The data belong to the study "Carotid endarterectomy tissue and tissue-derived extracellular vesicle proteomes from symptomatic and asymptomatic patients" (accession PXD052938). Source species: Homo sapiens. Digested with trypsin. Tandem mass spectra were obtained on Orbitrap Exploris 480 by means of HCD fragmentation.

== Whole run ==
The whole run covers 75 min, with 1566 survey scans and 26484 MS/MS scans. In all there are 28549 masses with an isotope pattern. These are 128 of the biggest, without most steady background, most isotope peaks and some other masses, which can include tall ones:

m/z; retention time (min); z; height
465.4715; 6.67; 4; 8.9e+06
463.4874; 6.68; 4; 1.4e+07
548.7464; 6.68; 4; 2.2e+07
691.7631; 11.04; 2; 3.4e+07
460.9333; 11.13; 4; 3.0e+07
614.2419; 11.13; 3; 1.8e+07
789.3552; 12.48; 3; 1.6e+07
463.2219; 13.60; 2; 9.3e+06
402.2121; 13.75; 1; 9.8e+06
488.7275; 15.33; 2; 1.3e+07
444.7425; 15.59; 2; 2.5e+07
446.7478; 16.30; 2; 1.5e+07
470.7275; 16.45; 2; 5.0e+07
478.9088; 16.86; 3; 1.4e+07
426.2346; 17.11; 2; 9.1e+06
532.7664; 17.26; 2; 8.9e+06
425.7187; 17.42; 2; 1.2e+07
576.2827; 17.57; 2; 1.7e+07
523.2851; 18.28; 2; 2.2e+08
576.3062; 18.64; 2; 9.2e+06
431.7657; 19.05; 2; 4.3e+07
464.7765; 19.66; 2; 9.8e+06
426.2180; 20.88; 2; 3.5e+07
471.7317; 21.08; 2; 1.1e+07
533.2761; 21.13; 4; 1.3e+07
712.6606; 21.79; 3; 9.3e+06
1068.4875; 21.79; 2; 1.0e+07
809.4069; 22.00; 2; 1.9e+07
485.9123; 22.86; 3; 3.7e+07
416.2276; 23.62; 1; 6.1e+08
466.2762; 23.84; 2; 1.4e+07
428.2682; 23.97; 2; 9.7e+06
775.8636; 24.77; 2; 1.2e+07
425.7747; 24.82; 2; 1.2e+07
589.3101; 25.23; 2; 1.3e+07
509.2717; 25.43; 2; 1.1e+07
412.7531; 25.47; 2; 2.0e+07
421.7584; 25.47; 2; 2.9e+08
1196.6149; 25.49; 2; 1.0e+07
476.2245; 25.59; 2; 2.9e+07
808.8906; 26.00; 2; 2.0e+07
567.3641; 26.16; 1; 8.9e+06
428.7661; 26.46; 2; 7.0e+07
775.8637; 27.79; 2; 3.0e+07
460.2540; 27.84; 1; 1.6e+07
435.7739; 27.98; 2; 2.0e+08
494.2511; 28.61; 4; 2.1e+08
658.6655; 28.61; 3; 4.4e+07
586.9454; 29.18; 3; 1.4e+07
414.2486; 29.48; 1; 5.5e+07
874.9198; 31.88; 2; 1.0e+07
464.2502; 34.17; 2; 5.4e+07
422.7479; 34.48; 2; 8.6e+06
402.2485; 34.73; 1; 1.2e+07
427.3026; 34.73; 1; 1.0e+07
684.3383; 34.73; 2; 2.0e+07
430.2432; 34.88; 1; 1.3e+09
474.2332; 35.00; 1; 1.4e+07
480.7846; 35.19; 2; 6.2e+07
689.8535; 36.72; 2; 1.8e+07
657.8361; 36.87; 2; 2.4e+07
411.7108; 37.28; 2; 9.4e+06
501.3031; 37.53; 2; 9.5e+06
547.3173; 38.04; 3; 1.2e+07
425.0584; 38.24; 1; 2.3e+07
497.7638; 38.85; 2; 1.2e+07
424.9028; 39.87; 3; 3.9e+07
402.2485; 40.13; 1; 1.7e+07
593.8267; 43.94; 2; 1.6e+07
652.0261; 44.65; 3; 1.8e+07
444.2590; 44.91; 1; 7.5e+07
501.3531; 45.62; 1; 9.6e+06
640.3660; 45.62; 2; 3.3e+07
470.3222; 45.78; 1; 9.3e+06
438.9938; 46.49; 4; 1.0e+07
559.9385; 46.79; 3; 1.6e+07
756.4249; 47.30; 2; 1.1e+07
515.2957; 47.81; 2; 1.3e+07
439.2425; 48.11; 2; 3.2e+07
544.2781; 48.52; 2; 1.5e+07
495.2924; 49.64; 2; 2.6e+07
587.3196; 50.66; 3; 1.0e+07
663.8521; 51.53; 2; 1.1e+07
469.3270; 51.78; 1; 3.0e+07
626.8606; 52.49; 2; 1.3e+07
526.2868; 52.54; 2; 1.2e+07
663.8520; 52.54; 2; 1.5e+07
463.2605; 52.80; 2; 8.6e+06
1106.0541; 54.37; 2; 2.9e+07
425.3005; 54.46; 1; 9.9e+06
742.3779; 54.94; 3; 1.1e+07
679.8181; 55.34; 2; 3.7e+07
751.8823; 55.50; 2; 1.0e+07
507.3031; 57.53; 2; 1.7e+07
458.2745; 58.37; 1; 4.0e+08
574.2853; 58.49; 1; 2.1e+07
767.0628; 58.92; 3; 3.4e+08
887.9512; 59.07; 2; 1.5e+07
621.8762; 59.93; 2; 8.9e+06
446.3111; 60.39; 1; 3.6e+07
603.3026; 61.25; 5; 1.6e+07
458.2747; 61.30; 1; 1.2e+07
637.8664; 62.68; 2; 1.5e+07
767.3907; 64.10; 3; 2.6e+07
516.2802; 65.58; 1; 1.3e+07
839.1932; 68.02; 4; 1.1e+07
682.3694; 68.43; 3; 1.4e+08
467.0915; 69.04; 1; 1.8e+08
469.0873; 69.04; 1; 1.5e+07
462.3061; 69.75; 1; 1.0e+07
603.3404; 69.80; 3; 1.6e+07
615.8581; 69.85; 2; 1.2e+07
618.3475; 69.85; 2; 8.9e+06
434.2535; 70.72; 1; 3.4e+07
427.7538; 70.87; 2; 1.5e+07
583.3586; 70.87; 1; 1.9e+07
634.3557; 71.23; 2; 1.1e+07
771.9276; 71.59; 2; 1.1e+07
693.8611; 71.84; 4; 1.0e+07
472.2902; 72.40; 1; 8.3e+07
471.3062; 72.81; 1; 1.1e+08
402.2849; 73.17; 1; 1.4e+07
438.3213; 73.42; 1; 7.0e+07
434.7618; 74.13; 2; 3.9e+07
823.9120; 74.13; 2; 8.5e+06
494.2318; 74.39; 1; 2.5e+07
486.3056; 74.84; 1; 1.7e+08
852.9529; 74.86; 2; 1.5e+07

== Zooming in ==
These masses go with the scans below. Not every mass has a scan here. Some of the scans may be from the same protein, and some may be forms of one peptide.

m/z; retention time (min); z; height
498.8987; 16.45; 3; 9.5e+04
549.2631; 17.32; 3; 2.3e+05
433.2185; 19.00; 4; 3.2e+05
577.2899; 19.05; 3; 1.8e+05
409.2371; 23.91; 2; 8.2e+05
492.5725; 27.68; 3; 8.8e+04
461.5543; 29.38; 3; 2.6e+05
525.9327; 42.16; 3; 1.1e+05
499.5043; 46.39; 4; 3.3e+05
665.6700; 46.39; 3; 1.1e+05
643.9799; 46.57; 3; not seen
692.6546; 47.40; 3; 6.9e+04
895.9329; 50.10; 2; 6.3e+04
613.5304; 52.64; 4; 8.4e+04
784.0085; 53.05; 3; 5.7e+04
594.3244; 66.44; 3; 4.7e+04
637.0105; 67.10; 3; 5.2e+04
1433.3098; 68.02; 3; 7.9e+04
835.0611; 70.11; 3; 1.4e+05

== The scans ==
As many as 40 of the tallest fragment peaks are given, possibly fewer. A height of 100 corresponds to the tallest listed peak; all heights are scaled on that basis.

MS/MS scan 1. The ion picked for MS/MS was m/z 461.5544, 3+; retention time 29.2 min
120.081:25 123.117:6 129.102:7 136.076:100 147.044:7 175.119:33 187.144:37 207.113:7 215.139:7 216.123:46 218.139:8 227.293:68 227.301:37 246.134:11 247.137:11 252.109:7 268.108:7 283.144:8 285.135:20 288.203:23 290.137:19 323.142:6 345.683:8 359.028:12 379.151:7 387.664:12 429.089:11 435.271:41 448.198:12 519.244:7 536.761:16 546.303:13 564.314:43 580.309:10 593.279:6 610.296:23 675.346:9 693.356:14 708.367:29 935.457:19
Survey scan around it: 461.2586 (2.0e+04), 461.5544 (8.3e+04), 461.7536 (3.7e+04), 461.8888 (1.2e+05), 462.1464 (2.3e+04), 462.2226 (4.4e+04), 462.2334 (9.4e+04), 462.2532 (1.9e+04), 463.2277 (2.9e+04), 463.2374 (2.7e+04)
Top candidate: YFHNQEEFLR
Estimated probability: 99%
Ion assignments:
120.081 25 imm. F
123.117 6 ?
129.102 7 ?
136.076 100 imm. Y
147.044 7 ?
175.119 33 y1
187.144 37 ?
207.113 7 ?
215.139 7 ?
216.123 46 ?
218.139 8 y3++
227.293 68 ?
227.301 37 ?
246.134 11 ?
247.137 11 ?
252.109 7 int. HN
268.108 7 ?
283.144 8 a2
285.135 20 int. FH
288.203 23 y2
290.137 19 ?
323.142 6 ?
345.683 8 ?
359.028 12 ?
379.151 7 ?
387.664 12 ?
429.089 11 ?
435.271 41 y3
448.198 12 b3
519.244 7 int. EEFL
536.761 16 y8++
546.303 13 y4-H2O
564.314 43 y4
580.309 10 ?
593.279 6 ?
610.296 23 y9++
675.346 9 y5-H2O
693.356 14 y5
708.367 29 ?
935.457 19 y7

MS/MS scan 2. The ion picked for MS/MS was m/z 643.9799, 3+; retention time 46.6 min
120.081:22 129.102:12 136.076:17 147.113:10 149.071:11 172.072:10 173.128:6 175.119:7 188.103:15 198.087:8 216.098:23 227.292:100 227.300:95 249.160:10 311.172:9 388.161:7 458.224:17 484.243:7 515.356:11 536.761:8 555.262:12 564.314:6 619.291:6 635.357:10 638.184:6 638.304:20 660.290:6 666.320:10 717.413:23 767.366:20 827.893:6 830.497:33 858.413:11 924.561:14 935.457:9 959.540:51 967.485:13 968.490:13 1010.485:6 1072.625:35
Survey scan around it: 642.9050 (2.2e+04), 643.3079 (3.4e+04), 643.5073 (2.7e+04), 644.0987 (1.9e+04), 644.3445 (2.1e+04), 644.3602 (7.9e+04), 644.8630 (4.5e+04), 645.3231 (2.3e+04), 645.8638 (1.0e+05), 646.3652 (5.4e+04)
Against scan 1, the neutral mass is about 547.28 Da heavier. Recurring here: that scan's y1, y4, y7 and y8++.
Top candidate: YLDRYFHNQEEFLR
Estimated probability: 90%
Ion assignments:
120.081 22 imm. F
129.102 12 ?
136.076 17 imm. Y
147.113 10 ?
149.071 11 ?
172.072 10 ?
173.128 6 ?
175.119 7 y1
188.103 15 ?
198.087 8 ?
216.098 23 ?
227.292 100 ?
227.300 95 ?
249.160 10 a2
311.172 9 ?
388.161 7 ?
458.224 17 ?
484.243 7 ?
515.356 11 ?
536.761 8 y8++
555.262 12 b8++
564.314 6 y4
619.291 6 b9++
635.357 10 ?
638.184 6 ?
638.304 20 parent-NH3+++
660.290 6 ?
666.320 10 ?
717.413 23 ?
767.366 20 ?
827.893 6 ?
830.497 33 ?
858.413 11 b6
924.561 14 ?
935.457 9 y7
959.540 51 ?
967.485 13 ?
968.490 13 ?
1010.485 6 ?
1072.625 35 ?

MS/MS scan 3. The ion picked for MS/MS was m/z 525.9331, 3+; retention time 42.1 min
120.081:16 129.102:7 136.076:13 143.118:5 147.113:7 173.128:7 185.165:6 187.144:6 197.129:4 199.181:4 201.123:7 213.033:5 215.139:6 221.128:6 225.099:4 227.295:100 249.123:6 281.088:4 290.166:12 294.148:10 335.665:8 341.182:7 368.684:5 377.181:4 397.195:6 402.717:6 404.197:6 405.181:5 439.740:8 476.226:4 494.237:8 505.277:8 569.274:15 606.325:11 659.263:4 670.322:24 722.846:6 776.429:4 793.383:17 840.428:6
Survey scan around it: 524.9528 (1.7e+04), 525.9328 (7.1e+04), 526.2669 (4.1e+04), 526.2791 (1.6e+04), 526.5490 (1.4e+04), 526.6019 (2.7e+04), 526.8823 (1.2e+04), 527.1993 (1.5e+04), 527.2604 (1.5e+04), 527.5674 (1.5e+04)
Top candidate: LN(deam)HQLEGLTFQM(ox)K
Estimated probability: 65%
Other contenders: LNHQ(deam)LEGLTFQM(ox)K [35%]
Ion assignments for the leading candidate:
120.081 16 imm. F
129.102 7 y1-H2O
136.076 13 ?
143.118 5 ?
147.113 7 y1
173.128 7 ?
185.165 6 ?
187.144 6 ?
197.129 4 ?
199.181 4 ?
201.123 7 a2
213.033 5 ?
215.139 6 ?
221.128 6 ?
225.099 4 ?
227.295 100 ?
249.123 6 ?
281.088 4 ?
290.166 12 ?
294.148 10 y2
335.665 8 y5++
341.182 7 ?
368.684 5 b6++
377.181 4 int. TFQ
397.195 6 b7++
402.717 6 ?
404.197 6 y3-H2O
405.181 5 y3-NH3
439.740 8 ?
476.226 4 b4-H2O
494.237 8 b4
505.277 8 y4-CH4SO
569.274 15 y4
606.325 11 y5-CH4SO
659.263 4 ?
670.322 24 y5
722.846 6 y12-H2O++
776.429 4 y7-CH4SO
793.383 17 b7
840.428 6 y7

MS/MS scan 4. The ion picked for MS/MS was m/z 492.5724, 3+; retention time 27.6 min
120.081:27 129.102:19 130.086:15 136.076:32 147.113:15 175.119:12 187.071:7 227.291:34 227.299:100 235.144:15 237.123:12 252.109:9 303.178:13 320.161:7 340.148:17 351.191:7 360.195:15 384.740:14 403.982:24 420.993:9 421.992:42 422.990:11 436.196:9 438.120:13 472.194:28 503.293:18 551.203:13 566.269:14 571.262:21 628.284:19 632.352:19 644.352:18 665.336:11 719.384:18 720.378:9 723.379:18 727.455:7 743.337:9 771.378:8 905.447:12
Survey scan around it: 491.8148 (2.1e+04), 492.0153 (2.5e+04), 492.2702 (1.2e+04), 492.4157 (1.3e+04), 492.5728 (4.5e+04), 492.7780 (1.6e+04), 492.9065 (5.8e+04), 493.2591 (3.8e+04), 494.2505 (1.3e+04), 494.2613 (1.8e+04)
Top candidate: HNYGVGES(-h2o)FTVQR
Estimated probability: 35%
Other contenders: HNYGVGESFT(-h2o)VQR [30%]
Ion assignments for the leading candidate:
120.081 27 imm. F
129.102 19 ?
130.086 15 ?
136.076 32 imm. Y
147.113 15 ?
175.119 12 y1
187.071 7 ?
227.291 34 ?
227.299 100 ?
235.144 15 ?
237.123 12 ?
252.109 9 b2
303.178 13 y2
320.161 7 int. YGV
340.148 17 ?
351.191 7 y6-H2O++
360.195 15 y6++
384.740 14 ?
403.982 24 ?
420.993 9 ?
421.992 42 ?
422.990 11 ?
436.196 9 ?
438.120 13 ?
472.194 28 b4
503.293 18 y4
551.203 13 ?
566.269 14 ?
571.262 21 b5
628.284 19 b6
632.352 19 y5-H2O
644.352 18 ?
665.336 11 ?
719.384 18 y6
720.378 9 ?
723.379 18 ?
727.455 7 ?
743.337 9 ?
771.378 8 ?
905.447 12 y8

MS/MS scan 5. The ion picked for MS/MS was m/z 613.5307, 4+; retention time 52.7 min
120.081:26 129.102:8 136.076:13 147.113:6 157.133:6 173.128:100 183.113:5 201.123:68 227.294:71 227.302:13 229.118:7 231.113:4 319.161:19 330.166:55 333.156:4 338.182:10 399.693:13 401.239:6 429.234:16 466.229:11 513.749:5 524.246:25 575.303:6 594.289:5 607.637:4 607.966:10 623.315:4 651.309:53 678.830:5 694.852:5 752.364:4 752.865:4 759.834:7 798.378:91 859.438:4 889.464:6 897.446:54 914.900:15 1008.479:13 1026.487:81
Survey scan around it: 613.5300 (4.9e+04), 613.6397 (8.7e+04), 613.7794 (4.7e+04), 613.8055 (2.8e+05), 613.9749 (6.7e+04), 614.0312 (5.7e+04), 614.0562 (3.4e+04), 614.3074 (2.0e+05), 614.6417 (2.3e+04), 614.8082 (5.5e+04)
Top candidate: YFHNQEEFLRFDSDVGEYR
Estimated probability: 90%
Ion assignments:
120.081 26 imm. F
129.102 8 ?
136.076 13 imm. Y
147.113 6 ?
157.133 6 ?
173.128 100 ?
183.113 5 ?
201.123 68 ?
227.294 71 ?
227.302 13 ?
229.118 7 ?
231.113 4 ?
319.161 19 ?
330.166 55 ?
333.156 4 ?
338.182 10 y2
399.693 13 ?
401.239 6 ?
429.234 16 ?
466.229 11 ?
513.749 5 ?
524.246 25 y4
575.303 6 ?
594.289 5 ?
607.637 4 ?
607.966 10 ?
623.315 4 y5
651.309 53 ?
678.830 5 y11++
694.852 5 ?
752.364 4 y12++
752.865 4 y12++ M+1
759.834 7 ?
798.378 91 ?
859.438 4 ?
889.464 6 ?
897.446 54 ?
914.900 15 b14++
1008.479 13 ?
1026.487 81 ?

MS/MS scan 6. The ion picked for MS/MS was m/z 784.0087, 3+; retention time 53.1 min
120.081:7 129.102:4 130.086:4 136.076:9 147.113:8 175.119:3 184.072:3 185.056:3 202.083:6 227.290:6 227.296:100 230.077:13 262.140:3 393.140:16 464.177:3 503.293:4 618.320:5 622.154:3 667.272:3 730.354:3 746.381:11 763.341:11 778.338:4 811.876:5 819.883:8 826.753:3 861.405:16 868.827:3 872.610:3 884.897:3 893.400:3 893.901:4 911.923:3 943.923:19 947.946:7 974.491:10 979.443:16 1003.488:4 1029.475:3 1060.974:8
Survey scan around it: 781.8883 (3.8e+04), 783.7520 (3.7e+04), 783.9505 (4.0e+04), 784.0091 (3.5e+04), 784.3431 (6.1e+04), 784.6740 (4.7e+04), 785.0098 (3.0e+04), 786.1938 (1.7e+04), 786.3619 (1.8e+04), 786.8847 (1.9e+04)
Top candidate: NDYATM(ox)LPDSTEIDQDTINR with a sodium ion in place of a proton (+21.982 Da); the site is not settled
Estimated probability: 90%
Ion assignments:
120.081 7 ?
129.102 4 ?
130.086 4 ?
136.076 9 imm. Y
147.113 8 ?
175.119 3 y1
184.072 3 ?
185.056 3 ?
202.083 6 a2
227.290 6 ?
227.296 100 ?
230.077 13 b2
262.140 3 ?
393.140 16 b3
464.177 3 b4
503.293 4 y4
618.320 5 y5
622.154 3 ?
667.272 3 ?
730.354 3 ?
746.381 11 y6
763.341 11 y13++
778.338 4 parent-NH3+++
811.876 5 ?
819.883 8 y14++
826.753 3 ?
861.405 16 y7
868.827 3 ?
872.610 3 ?
884.897 3 ?
893.400 3 y15++
893.901 4 y15++ M+1
911.923 3 y16-CH4SO++
943.923 19 y16++
947.946 7 ?
974.491 10 y8
979.443 16 y17++
1003.488 4 ?
1029.475 3 ?
1060.974 8 y18++

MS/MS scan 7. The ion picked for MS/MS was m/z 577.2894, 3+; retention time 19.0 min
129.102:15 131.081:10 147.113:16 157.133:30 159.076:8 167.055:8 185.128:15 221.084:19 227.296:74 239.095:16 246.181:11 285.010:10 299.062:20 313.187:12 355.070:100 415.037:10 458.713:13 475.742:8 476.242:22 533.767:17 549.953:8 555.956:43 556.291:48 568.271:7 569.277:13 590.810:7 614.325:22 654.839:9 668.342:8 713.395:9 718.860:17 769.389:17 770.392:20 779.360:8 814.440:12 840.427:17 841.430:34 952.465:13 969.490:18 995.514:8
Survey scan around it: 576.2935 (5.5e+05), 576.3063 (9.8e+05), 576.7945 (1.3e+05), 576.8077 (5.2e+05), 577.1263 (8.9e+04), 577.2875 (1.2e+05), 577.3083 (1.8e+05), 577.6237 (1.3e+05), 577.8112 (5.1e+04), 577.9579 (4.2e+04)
Top candidate: LRGTADVTHDLQEM(ox)K
Estimated probability: 90%
Ion assignments:
129.102 15 y1-H2O
131.081 10 ?
147.113 16 y1
157.133 30 ?
159.076 8 ?
167.055 8 ?
185.128 15 ?
221.084 19 ?
227.296 74 ?
239.095 16 ?
246.181 11 ?
285.010 10 ?
299.062 20 ?
313.187 12 ?
355.070 100 ?
415.037 10 ?
458.713 13 y7++
475.742 8 ?
476.242 22 ?
533.767 17 b10++
549.953 8 ?
555.956 43 parent-CH4SO+++
556.291 48 parent-CH4SO+++ M+1
568.271 7 ?
569.277 13 ?
590.810 7 ?
614.325 22 b6
654.839 9 ?
668.342 8 ?
713.395 9 b7
718.860 17 b13++
769.389 17 ?
770.392 20 ?
779.360 8 y6
814.440 12 b8
840.427 17 ?
841.430 34 ?
952.465 13 ?
969.490 18 ?
995.514 8 ?

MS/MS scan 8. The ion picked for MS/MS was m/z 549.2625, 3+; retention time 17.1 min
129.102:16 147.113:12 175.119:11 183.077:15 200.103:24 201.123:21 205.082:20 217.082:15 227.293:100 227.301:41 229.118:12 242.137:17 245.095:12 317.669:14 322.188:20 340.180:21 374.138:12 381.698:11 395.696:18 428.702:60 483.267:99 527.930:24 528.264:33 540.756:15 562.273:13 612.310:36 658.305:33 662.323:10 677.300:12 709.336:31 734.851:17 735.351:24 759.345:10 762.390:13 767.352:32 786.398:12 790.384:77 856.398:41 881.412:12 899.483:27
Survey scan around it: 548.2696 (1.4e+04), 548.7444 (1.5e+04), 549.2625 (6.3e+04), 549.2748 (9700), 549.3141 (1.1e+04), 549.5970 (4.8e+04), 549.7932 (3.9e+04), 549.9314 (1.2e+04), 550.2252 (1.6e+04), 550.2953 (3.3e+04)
Top candidate: LDNRYQPM(ox)EPNPR
Estimated probability: 99%
Ion assignments:
129.102 16 ?
147.113 12 ?
175.119 11 y1
183.077 15 ?
200.103 24 ?
201.123 21 a2
205.082 20 ?
217.082 15 ?
227.293 100 ?
227.301 41 ?
229.118 12 b2
242.137 17 y4++
245.095 12 int. PM(ox)
317.669 14 ?
322.188 20 ?
340.180 21 ?
374.138 12 int. PM(ox)E
381.698 11 ?
395.696 18 b6++
428.702 60 y7++
483.267 99 y4
527.930 24 parent-CH4SO+++
528.264 33 parent-CH4SO+++ M+1
540.756 15 ?
562.273 13 int. NRYQ
612.310 36 y5
658.305 33 ?
662.323 10 b5
677.300 12 ?
709.336 31 y11++
734.851 17 ?
735.351 24 ?
759.345 10 y6
762.390 13 a6
767.352 32 ?
786.398 12 ?
790.384 77 b6
856.398 41 y7
881.412 12 ?
899.483 27 ?

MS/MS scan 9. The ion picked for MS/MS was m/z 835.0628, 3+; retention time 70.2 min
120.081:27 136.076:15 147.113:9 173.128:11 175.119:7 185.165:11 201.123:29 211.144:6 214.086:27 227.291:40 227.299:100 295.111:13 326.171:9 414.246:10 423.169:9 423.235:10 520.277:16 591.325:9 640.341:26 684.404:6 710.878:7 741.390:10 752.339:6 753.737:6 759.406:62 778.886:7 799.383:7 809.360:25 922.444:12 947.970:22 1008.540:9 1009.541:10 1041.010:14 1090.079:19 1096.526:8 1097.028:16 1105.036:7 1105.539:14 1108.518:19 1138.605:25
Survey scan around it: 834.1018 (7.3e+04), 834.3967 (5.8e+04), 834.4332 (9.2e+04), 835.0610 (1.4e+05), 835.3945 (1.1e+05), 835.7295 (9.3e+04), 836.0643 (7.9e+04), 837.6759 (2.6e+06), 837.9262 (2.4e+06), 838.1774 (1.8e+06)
Top candidate: FM(ox)QWGQLLDHDLDFTPEPAAR
Estimated probability: 90%
Ion assignments:
120.081 27 imm. F
136.076 15 ?
147.113 9 ?
173.128 11 ?
175.119 7 y1
185.165 11 ?
201.123 29 ?
211.144 6 ?
214.086 27 ?
227.291 40 ?
227.299 100 ?
295.111 13 b2
326.171 9 ?
414.246 10 y4
423.169 9 b3
423.235 10 ?
520.277 16 ?
591.325 9 ?
640.341 26 y6
684.404 6 ?
710.878 7 ?
741.390 10 y7
752.339 6 ?
753.737 6 ?
759.406 62 ?
778.886 7 ?
799.383 7 ?
809.360 25 ?
922.444 12 ?
947.970 22 y17++
1008.540 9 ?
1009.541 10 ?
1041.010 14 y18++
1090.079 19 ?
1096.526 8 y19-NH3++
1097.028 16 y19-NH3++ M+1
1105.036 7 y19++
1105.539 14 y19++ M+1
1108.518 19 ?
1138.605 25 ?

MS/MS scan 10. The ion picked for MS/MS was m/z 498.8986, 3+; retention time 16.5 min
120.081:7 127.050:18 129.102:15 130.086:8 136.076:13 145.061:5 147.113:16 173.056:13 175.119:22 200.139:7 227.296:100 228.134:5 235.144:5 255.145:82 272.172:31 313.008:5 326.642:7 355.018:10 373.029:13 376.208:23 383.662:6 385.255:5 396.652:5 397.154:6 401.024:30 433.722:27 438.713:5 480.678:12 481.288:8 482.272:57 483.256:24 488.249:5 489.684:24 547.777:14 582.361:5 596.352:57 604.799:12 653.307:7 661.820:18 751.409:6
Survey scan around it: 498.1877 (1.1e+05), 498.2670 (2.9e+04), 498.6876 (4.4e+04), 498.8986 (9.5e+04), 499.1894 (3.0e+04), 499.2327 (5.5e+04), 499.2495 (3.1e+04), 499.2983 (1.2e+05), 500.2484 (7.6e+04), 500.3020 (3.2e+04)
Top candidate: GDNNEVDDRGLYK
Estimated probability: 99%
Ion assignments:
120.081 7 ?
127.050 18 ?
129.102 15 y1-H2O
130.086 8 y1-NH3
136.076 13 imm. Y
145.061 5 a2
147.113 16 y1
173.056 13 b2
175.119 22 ?
200.139 7 ?
227.296 100 ?
228.134 5 ?
235.144 5 ?
255.145 82 ?
272.172 31 ?
313.008 5 ?
326.642 7 ?
355.018 10 ?
373.029 13 ?
376.208 23 y6++
383.662 6 ?
385.255 5 ?
396.652 5 ?
397.154 6 ?
401.024 30 ?
433.722 27 y7++
438.713 5 ?
480.678 12 ?
481.288 8 ?
482.272 57 ?
483.256 24 y8++
488.249 5 ?
489.684 24 ?
547.777 14 y9++
582.361 5 ?
596.352 57 ?
604.799 12 y10++
653.307 7 y11-NH3++
661.820 18 y11++
751.409 6 y6

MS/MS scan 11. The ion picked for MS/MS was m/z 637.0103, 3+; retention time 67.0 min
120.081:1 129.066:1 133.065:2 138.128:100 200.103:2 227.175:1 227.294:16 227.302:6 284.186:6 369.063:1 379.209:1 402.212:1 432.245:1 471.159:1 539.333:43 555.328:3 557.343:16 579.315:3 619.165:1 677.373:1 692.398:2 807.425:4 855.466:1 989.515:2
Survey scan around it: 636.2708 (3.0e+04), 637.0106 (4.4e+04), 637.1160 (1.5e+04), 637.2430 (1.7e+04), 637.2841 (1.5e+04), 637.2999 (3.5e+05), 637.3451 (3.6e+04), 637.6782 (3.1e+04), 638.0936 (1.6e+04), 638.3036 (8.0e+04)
Top candidate: AGAVGAHLPASGLDIFGDLK
Estimated probability: 90%
Ion assignments:
120.081 1 imm. F
129.066 1 b2
133.065 2 ?
138.128 100 ?
200.103 2 b3
227.175 1 ?
227.294 16 ?
227.302 6 ?
284.186 6 ?
369.063 1 ?
379.209 1 ?
402.212 1 ?
432.245 1 y4
471.159 1 ?
539.333 43 ?
555.328 3 ?
557.343 16 ?
579.315 3 y5
619.165 1 ?
677.373 1 b8
692.398 2 y6
807.425 4 y7
855.466 1 y17++
989.515 2 b12

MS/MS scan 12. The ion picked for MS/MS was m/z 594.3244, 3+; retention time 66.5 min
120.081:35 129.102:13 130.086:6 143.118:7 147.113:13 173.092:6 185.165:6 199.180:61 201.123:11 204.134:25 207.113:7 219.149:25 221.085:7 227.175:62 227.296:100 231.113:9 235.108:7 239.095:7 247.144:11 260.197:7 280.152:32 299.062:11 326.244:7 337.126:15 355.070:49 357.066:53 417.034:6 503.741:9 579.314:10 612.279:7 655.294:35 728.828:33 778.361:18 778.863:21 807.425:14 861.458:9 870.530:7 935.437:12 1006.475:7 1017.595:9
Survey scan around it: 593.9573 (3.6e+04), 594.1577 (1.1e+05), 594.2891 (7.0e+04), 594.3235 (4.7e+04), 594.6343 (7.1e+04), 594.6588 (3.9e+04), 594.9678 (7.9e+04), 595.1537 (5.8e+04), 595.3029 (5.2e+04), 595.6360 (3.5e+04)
Against scan 11, this peptide measures about 128.06 Da lighter. The peaks in common include scan 11's y5 and y7. Shifted by that mass: scan 11's b12 to 861.46 (b10 here).
Top candidate: AVGAHLPASGLDIFGDLK
Estimated probability: 90%
Ion assignments:
120.081 35 imm. F
129.102 13 y1-H2O
130.086 6 y1-NH3
143.118 7 a2
147.113 13 y1
173.092 6 ?
185.165 6 ?
199.180 61 ?
201.123 11 ?
204.134 25 ?
207.113 7 ?
219.149 25 ?
221.085 7 ?
227.175 62 ?
227.296 100 ?
231.113 9 ?
235.108 7 ?
239.095 7 ?
247.144 11 ?
260.197 7 y2
280.152 32 ?
299.062 11 ?
326.244 7 ?
337.126 15 ?
355.070 49 ?
357.066 53 ?
417.034 6 ?
503.741 9 ?
579.314 10 y5
612.279 7 ?
655.294 35 ?
728.828 33 ?
778.361 18 ?
778.863 21 ?
807.425 14 y7
861.458 9 b10
870.530 7 ?
935.437 12 ?
1006.475 7 ?
1017.595 9 ?

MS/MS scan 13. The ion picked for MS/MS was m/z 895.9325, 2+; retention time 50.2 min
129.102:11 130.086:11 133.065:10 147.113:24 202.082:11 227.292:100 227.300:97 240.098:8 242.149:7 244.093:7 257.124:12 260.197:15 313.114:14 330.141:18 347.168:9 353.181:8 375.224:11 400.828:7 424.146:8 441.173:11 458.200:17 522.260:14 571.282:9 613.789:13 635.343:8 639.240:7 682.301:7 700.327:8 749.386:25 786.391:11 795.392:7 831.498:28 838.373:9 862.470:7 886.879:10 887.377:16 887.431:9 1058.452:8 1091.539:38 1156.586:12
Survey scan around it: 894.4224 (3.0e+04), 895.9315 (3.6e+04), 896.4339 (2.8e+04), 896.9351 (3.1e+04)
Top candidate: SNQQLENDLNLM(ox)DIK
Estimated probability: 99%
Ion assignments:
129.102 11 y1-H2O
130.086 11 y1-NH3
133.065 10 ?
147.113 24 y1
202.082 11 b2
227.292 100 ?
227.300 97 ?
240.098 8 ?
242.149 7 int. QL
244.093 7 int. EN
257.124 12 int. QQ
260.197 15 y2
313.114 14 b3-NH3
330.141 18 b3
347.168 9 ?
353.181 8 ?
375.224 11 y3
400.828 7 ?
424.146 8 ?
441.173 11 b4-NH3
458.200 17 b4
522.260 14 y4
571.282 9 b5
613.789 13 ?
635.343 8 y5
639.240 7 ?
682.301 7 ?
700.327 8 b6
749.386 25 y6
786.391 11 y13-H2O++
795.392 7 y13++
831.498 28 ?
838.373 9 ?
862.470 7 y7
886.879 10 ?
887.377 16 ?
887.431 9 ?
1058.452 8 ?
1091.539 38 y9
1156.586 12 y10-CH4SO

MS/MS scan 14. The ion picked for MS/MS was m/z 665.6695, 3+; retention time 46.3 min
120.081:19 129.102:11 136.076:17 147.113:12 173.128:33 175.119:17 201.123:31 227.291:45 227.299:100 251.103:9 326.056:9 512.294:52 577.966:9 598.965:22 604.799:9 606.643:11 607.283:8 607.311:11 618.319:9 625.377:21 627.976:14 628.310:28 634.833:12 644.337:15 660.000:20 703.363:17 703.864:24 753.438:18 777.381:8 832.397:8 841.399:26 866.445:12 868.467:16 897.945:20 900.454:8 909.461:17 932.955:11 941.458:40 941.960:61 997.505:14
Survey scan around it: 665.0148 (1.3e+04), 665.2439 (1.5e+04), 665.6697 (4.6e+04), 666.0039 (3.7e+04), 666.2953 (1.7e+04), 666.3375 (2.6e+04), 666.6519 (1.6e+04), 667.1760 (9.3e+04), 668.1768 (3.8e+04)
Top candidate: ISIEM(ox)HGTLEDQLSHLR
Estimated probability: 99%
Ion assignments:
120.081 19 ?
129.102 11 ?
136.076 17 ?
147.113 12 ?
173.128 33 a2
175.119 17 y1
201.123 31 b2
227.291 45 ?
227.299 100 ?
251.103 9 ?
326.056 9 ?
512.294 52 y4
577.966 9 ?
598.965 22 y15+++
604.799 9 ?
606.643 11 ?
607.283 8 ?
607.311 11 ?
618.319 9 ?
625.377 21 y5
627.976 14 y16+++
628.310 28 y16+++ M+1
634.833 12 y11++
644.337 15 parent-CH4SO+++
660.000 20 parent-NH3+++
703.363 17 y12++
703.864 24 y12++ M+1
753.438 18 y6
777.381 8 ?
832.397 8 y14-H2O++
841.399 26 y14++
866.445 12 ?
868.467 16 y7
897.945 20 y15++
900.454 8 ?
909.461 17 y16-CH4SO++
932.955 11 y16-NH3++
941.458 40 y16++
941.960 61 y16++ M+1
997.505 14 y8

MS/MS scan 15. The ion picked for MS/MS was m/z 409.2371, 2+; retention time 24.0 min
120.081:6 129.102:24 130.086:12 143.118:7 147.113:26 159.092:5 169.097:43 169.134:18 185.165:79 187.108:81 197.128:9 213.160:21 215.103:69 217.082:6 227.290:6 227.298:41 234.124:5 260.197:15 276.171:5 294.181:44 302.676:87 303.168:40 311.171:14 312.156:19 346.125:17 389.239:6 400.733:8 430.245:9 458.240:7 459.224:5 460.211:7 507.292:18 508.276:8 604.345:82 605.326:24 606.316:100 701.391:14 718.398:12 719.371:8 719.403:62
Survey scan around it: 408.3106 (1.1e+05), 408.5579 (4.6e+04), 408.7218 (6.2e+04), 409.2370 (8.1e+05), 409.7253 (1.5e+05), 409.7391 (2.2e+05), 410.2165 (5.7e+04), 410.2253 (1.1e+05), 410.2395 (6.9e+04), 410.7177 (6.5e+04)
Top candidate: unassigned

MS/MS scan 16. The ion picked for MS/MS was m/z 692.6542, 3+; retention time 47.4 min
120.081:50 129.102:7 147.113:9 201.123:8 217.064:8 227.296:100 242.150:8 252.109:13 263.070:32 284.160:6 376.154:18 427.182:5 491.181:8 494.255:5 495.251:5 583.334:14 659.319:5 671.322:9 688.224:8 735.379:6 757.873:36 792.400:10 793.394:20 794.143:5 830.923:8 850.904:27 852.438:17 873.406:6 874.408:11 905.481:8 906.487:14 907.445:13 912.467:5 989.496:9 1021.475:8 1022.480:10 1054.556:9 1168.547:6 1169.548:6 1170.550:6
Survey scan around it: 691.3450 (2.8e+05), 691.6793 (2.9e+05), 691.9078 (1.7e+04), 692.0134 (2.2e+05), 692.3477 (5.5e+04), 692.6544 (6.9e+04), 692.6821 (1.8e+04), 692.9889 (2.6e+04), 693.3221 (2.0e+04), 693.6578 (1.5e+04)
Top candidate: M(ox)DIDAPDVDVHGPDWHLK
Estimated probability: 90%
Ion assignments:
120.081 50 ?
129.102 7 y1-H2O
147.113 9 y1
201.123 8 ?
217.064 8 ?
227.296 100 ?
242.150 8 ?
252.109 13 ?
263.070 32 b2
284.160 6 ?
376.154 18 b3
427.182 5 b4-CH4SO
491.181 8 b4
494.255 5 ?
495.251 5 y8++
583.334 14 y4
659.319 5 ?
671.322 9 parent-CH4SO+++
688.224 8 ?
735.379 6 ?
757.873 36 y13++
792.400 10 ?
793.394 20 y14++
794.143 5 ?
830.923 8 ?
850.904 27 y15++
852.438 17 y7
873.406 6 ?
874.408 11 ?
905.481 8 ?
906.487 14 ?
907.445 13 y16++
912.467 5 ?
989.496 9 y8
1021.475 8 ?
1022.480 10 ?
1054.556 9 ?
1168.547 6 ?
1169.548 6 ?
1170.550 6 ?
Another precursor seems to contribute: NHLQLEGLFFTNGEHTSK [z=3] - 252.11: b2, 735.38: b6, 792.40: b7, 873.41: y8, 905.48: b8

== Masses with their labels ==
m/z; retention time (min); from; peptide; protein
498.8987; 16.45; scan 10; GDNNEVDDRGLYK; SEC11C
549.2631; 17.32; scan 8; LDNRYQPM(ox)EPNPR; MPO
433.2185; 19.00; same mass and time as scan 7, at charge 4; LRGTADVTHDLQEM(ox)K; SLC2A1
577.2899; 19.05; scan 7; LRGTADVTHDLQEM(ox)K; SLC2A1
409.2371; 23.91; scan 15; unlabelled; -
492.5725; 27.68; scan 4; HNYGVGES(-h2o)FTVQR (only a guess); HLA-DRB3 (or a close relative), if the peptide is right
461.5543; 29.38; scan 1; YFHNQEEFLR; HLA-DRB3
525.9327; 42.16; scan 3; LN(deam)HQLEGLTFQM(ox)K (site uncertain); APOA4
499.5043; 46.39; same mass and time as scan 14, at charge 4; ISIEM(ox)HGTLEDQLSHLR; ACTN1
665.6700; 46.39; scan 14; ISIEM(ox)HGTLEDQLSHLR; ACTN1
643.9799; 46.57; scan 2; YLDRYFHNQEEFLR; HLA-DRB3
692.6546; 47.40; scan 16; M(ox)DIDAPDVDVHGPDWHLK; AHNAK
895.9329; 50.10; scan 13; SNQQLENDLNLM(ox)DIK; IQGAP1
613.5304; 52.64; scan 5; YFHNQEEFLRFDSDVGEYR; HLA-DRB3
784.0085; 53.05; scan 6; NDYATM(ox)LPDSTEIDQDTINR + a sodium ion in place of a proton (+21.982 Da) (site open); COL6A2
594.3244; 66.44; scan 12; AVGAHLPASGLDIFGDLK; SEC11C
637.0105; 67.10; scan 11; AGAVGAHLPASGLDIFGDLK; SEC11C
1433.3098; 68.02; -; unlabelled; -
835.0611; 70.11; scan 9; FM(ox)QWGQLLDHDLDFTPEPAAR; MPO

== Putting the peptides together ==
- Scans 1, 2 and 5: 3 peptides of HLA class II histocompatibility antigen, DR beta 3 chain (HLA-DRB3, P79483). These scans cover residues 55-77 of its 266 residues. Scan 4 may belong here too.
- Scans 8 and 9: 2 peptides of Myeloperoxidase (MPO, P05164). These scans cover residues 252-272 and 512-524 of its 745 residues.
- Scans 10, 11 and 12: 3 peptides of Signal peptidase complex catalytic subunit SEC11C (SEC11C, Q9BY50). These scans cover residues 4-23 and 127-139 of its 192 residues.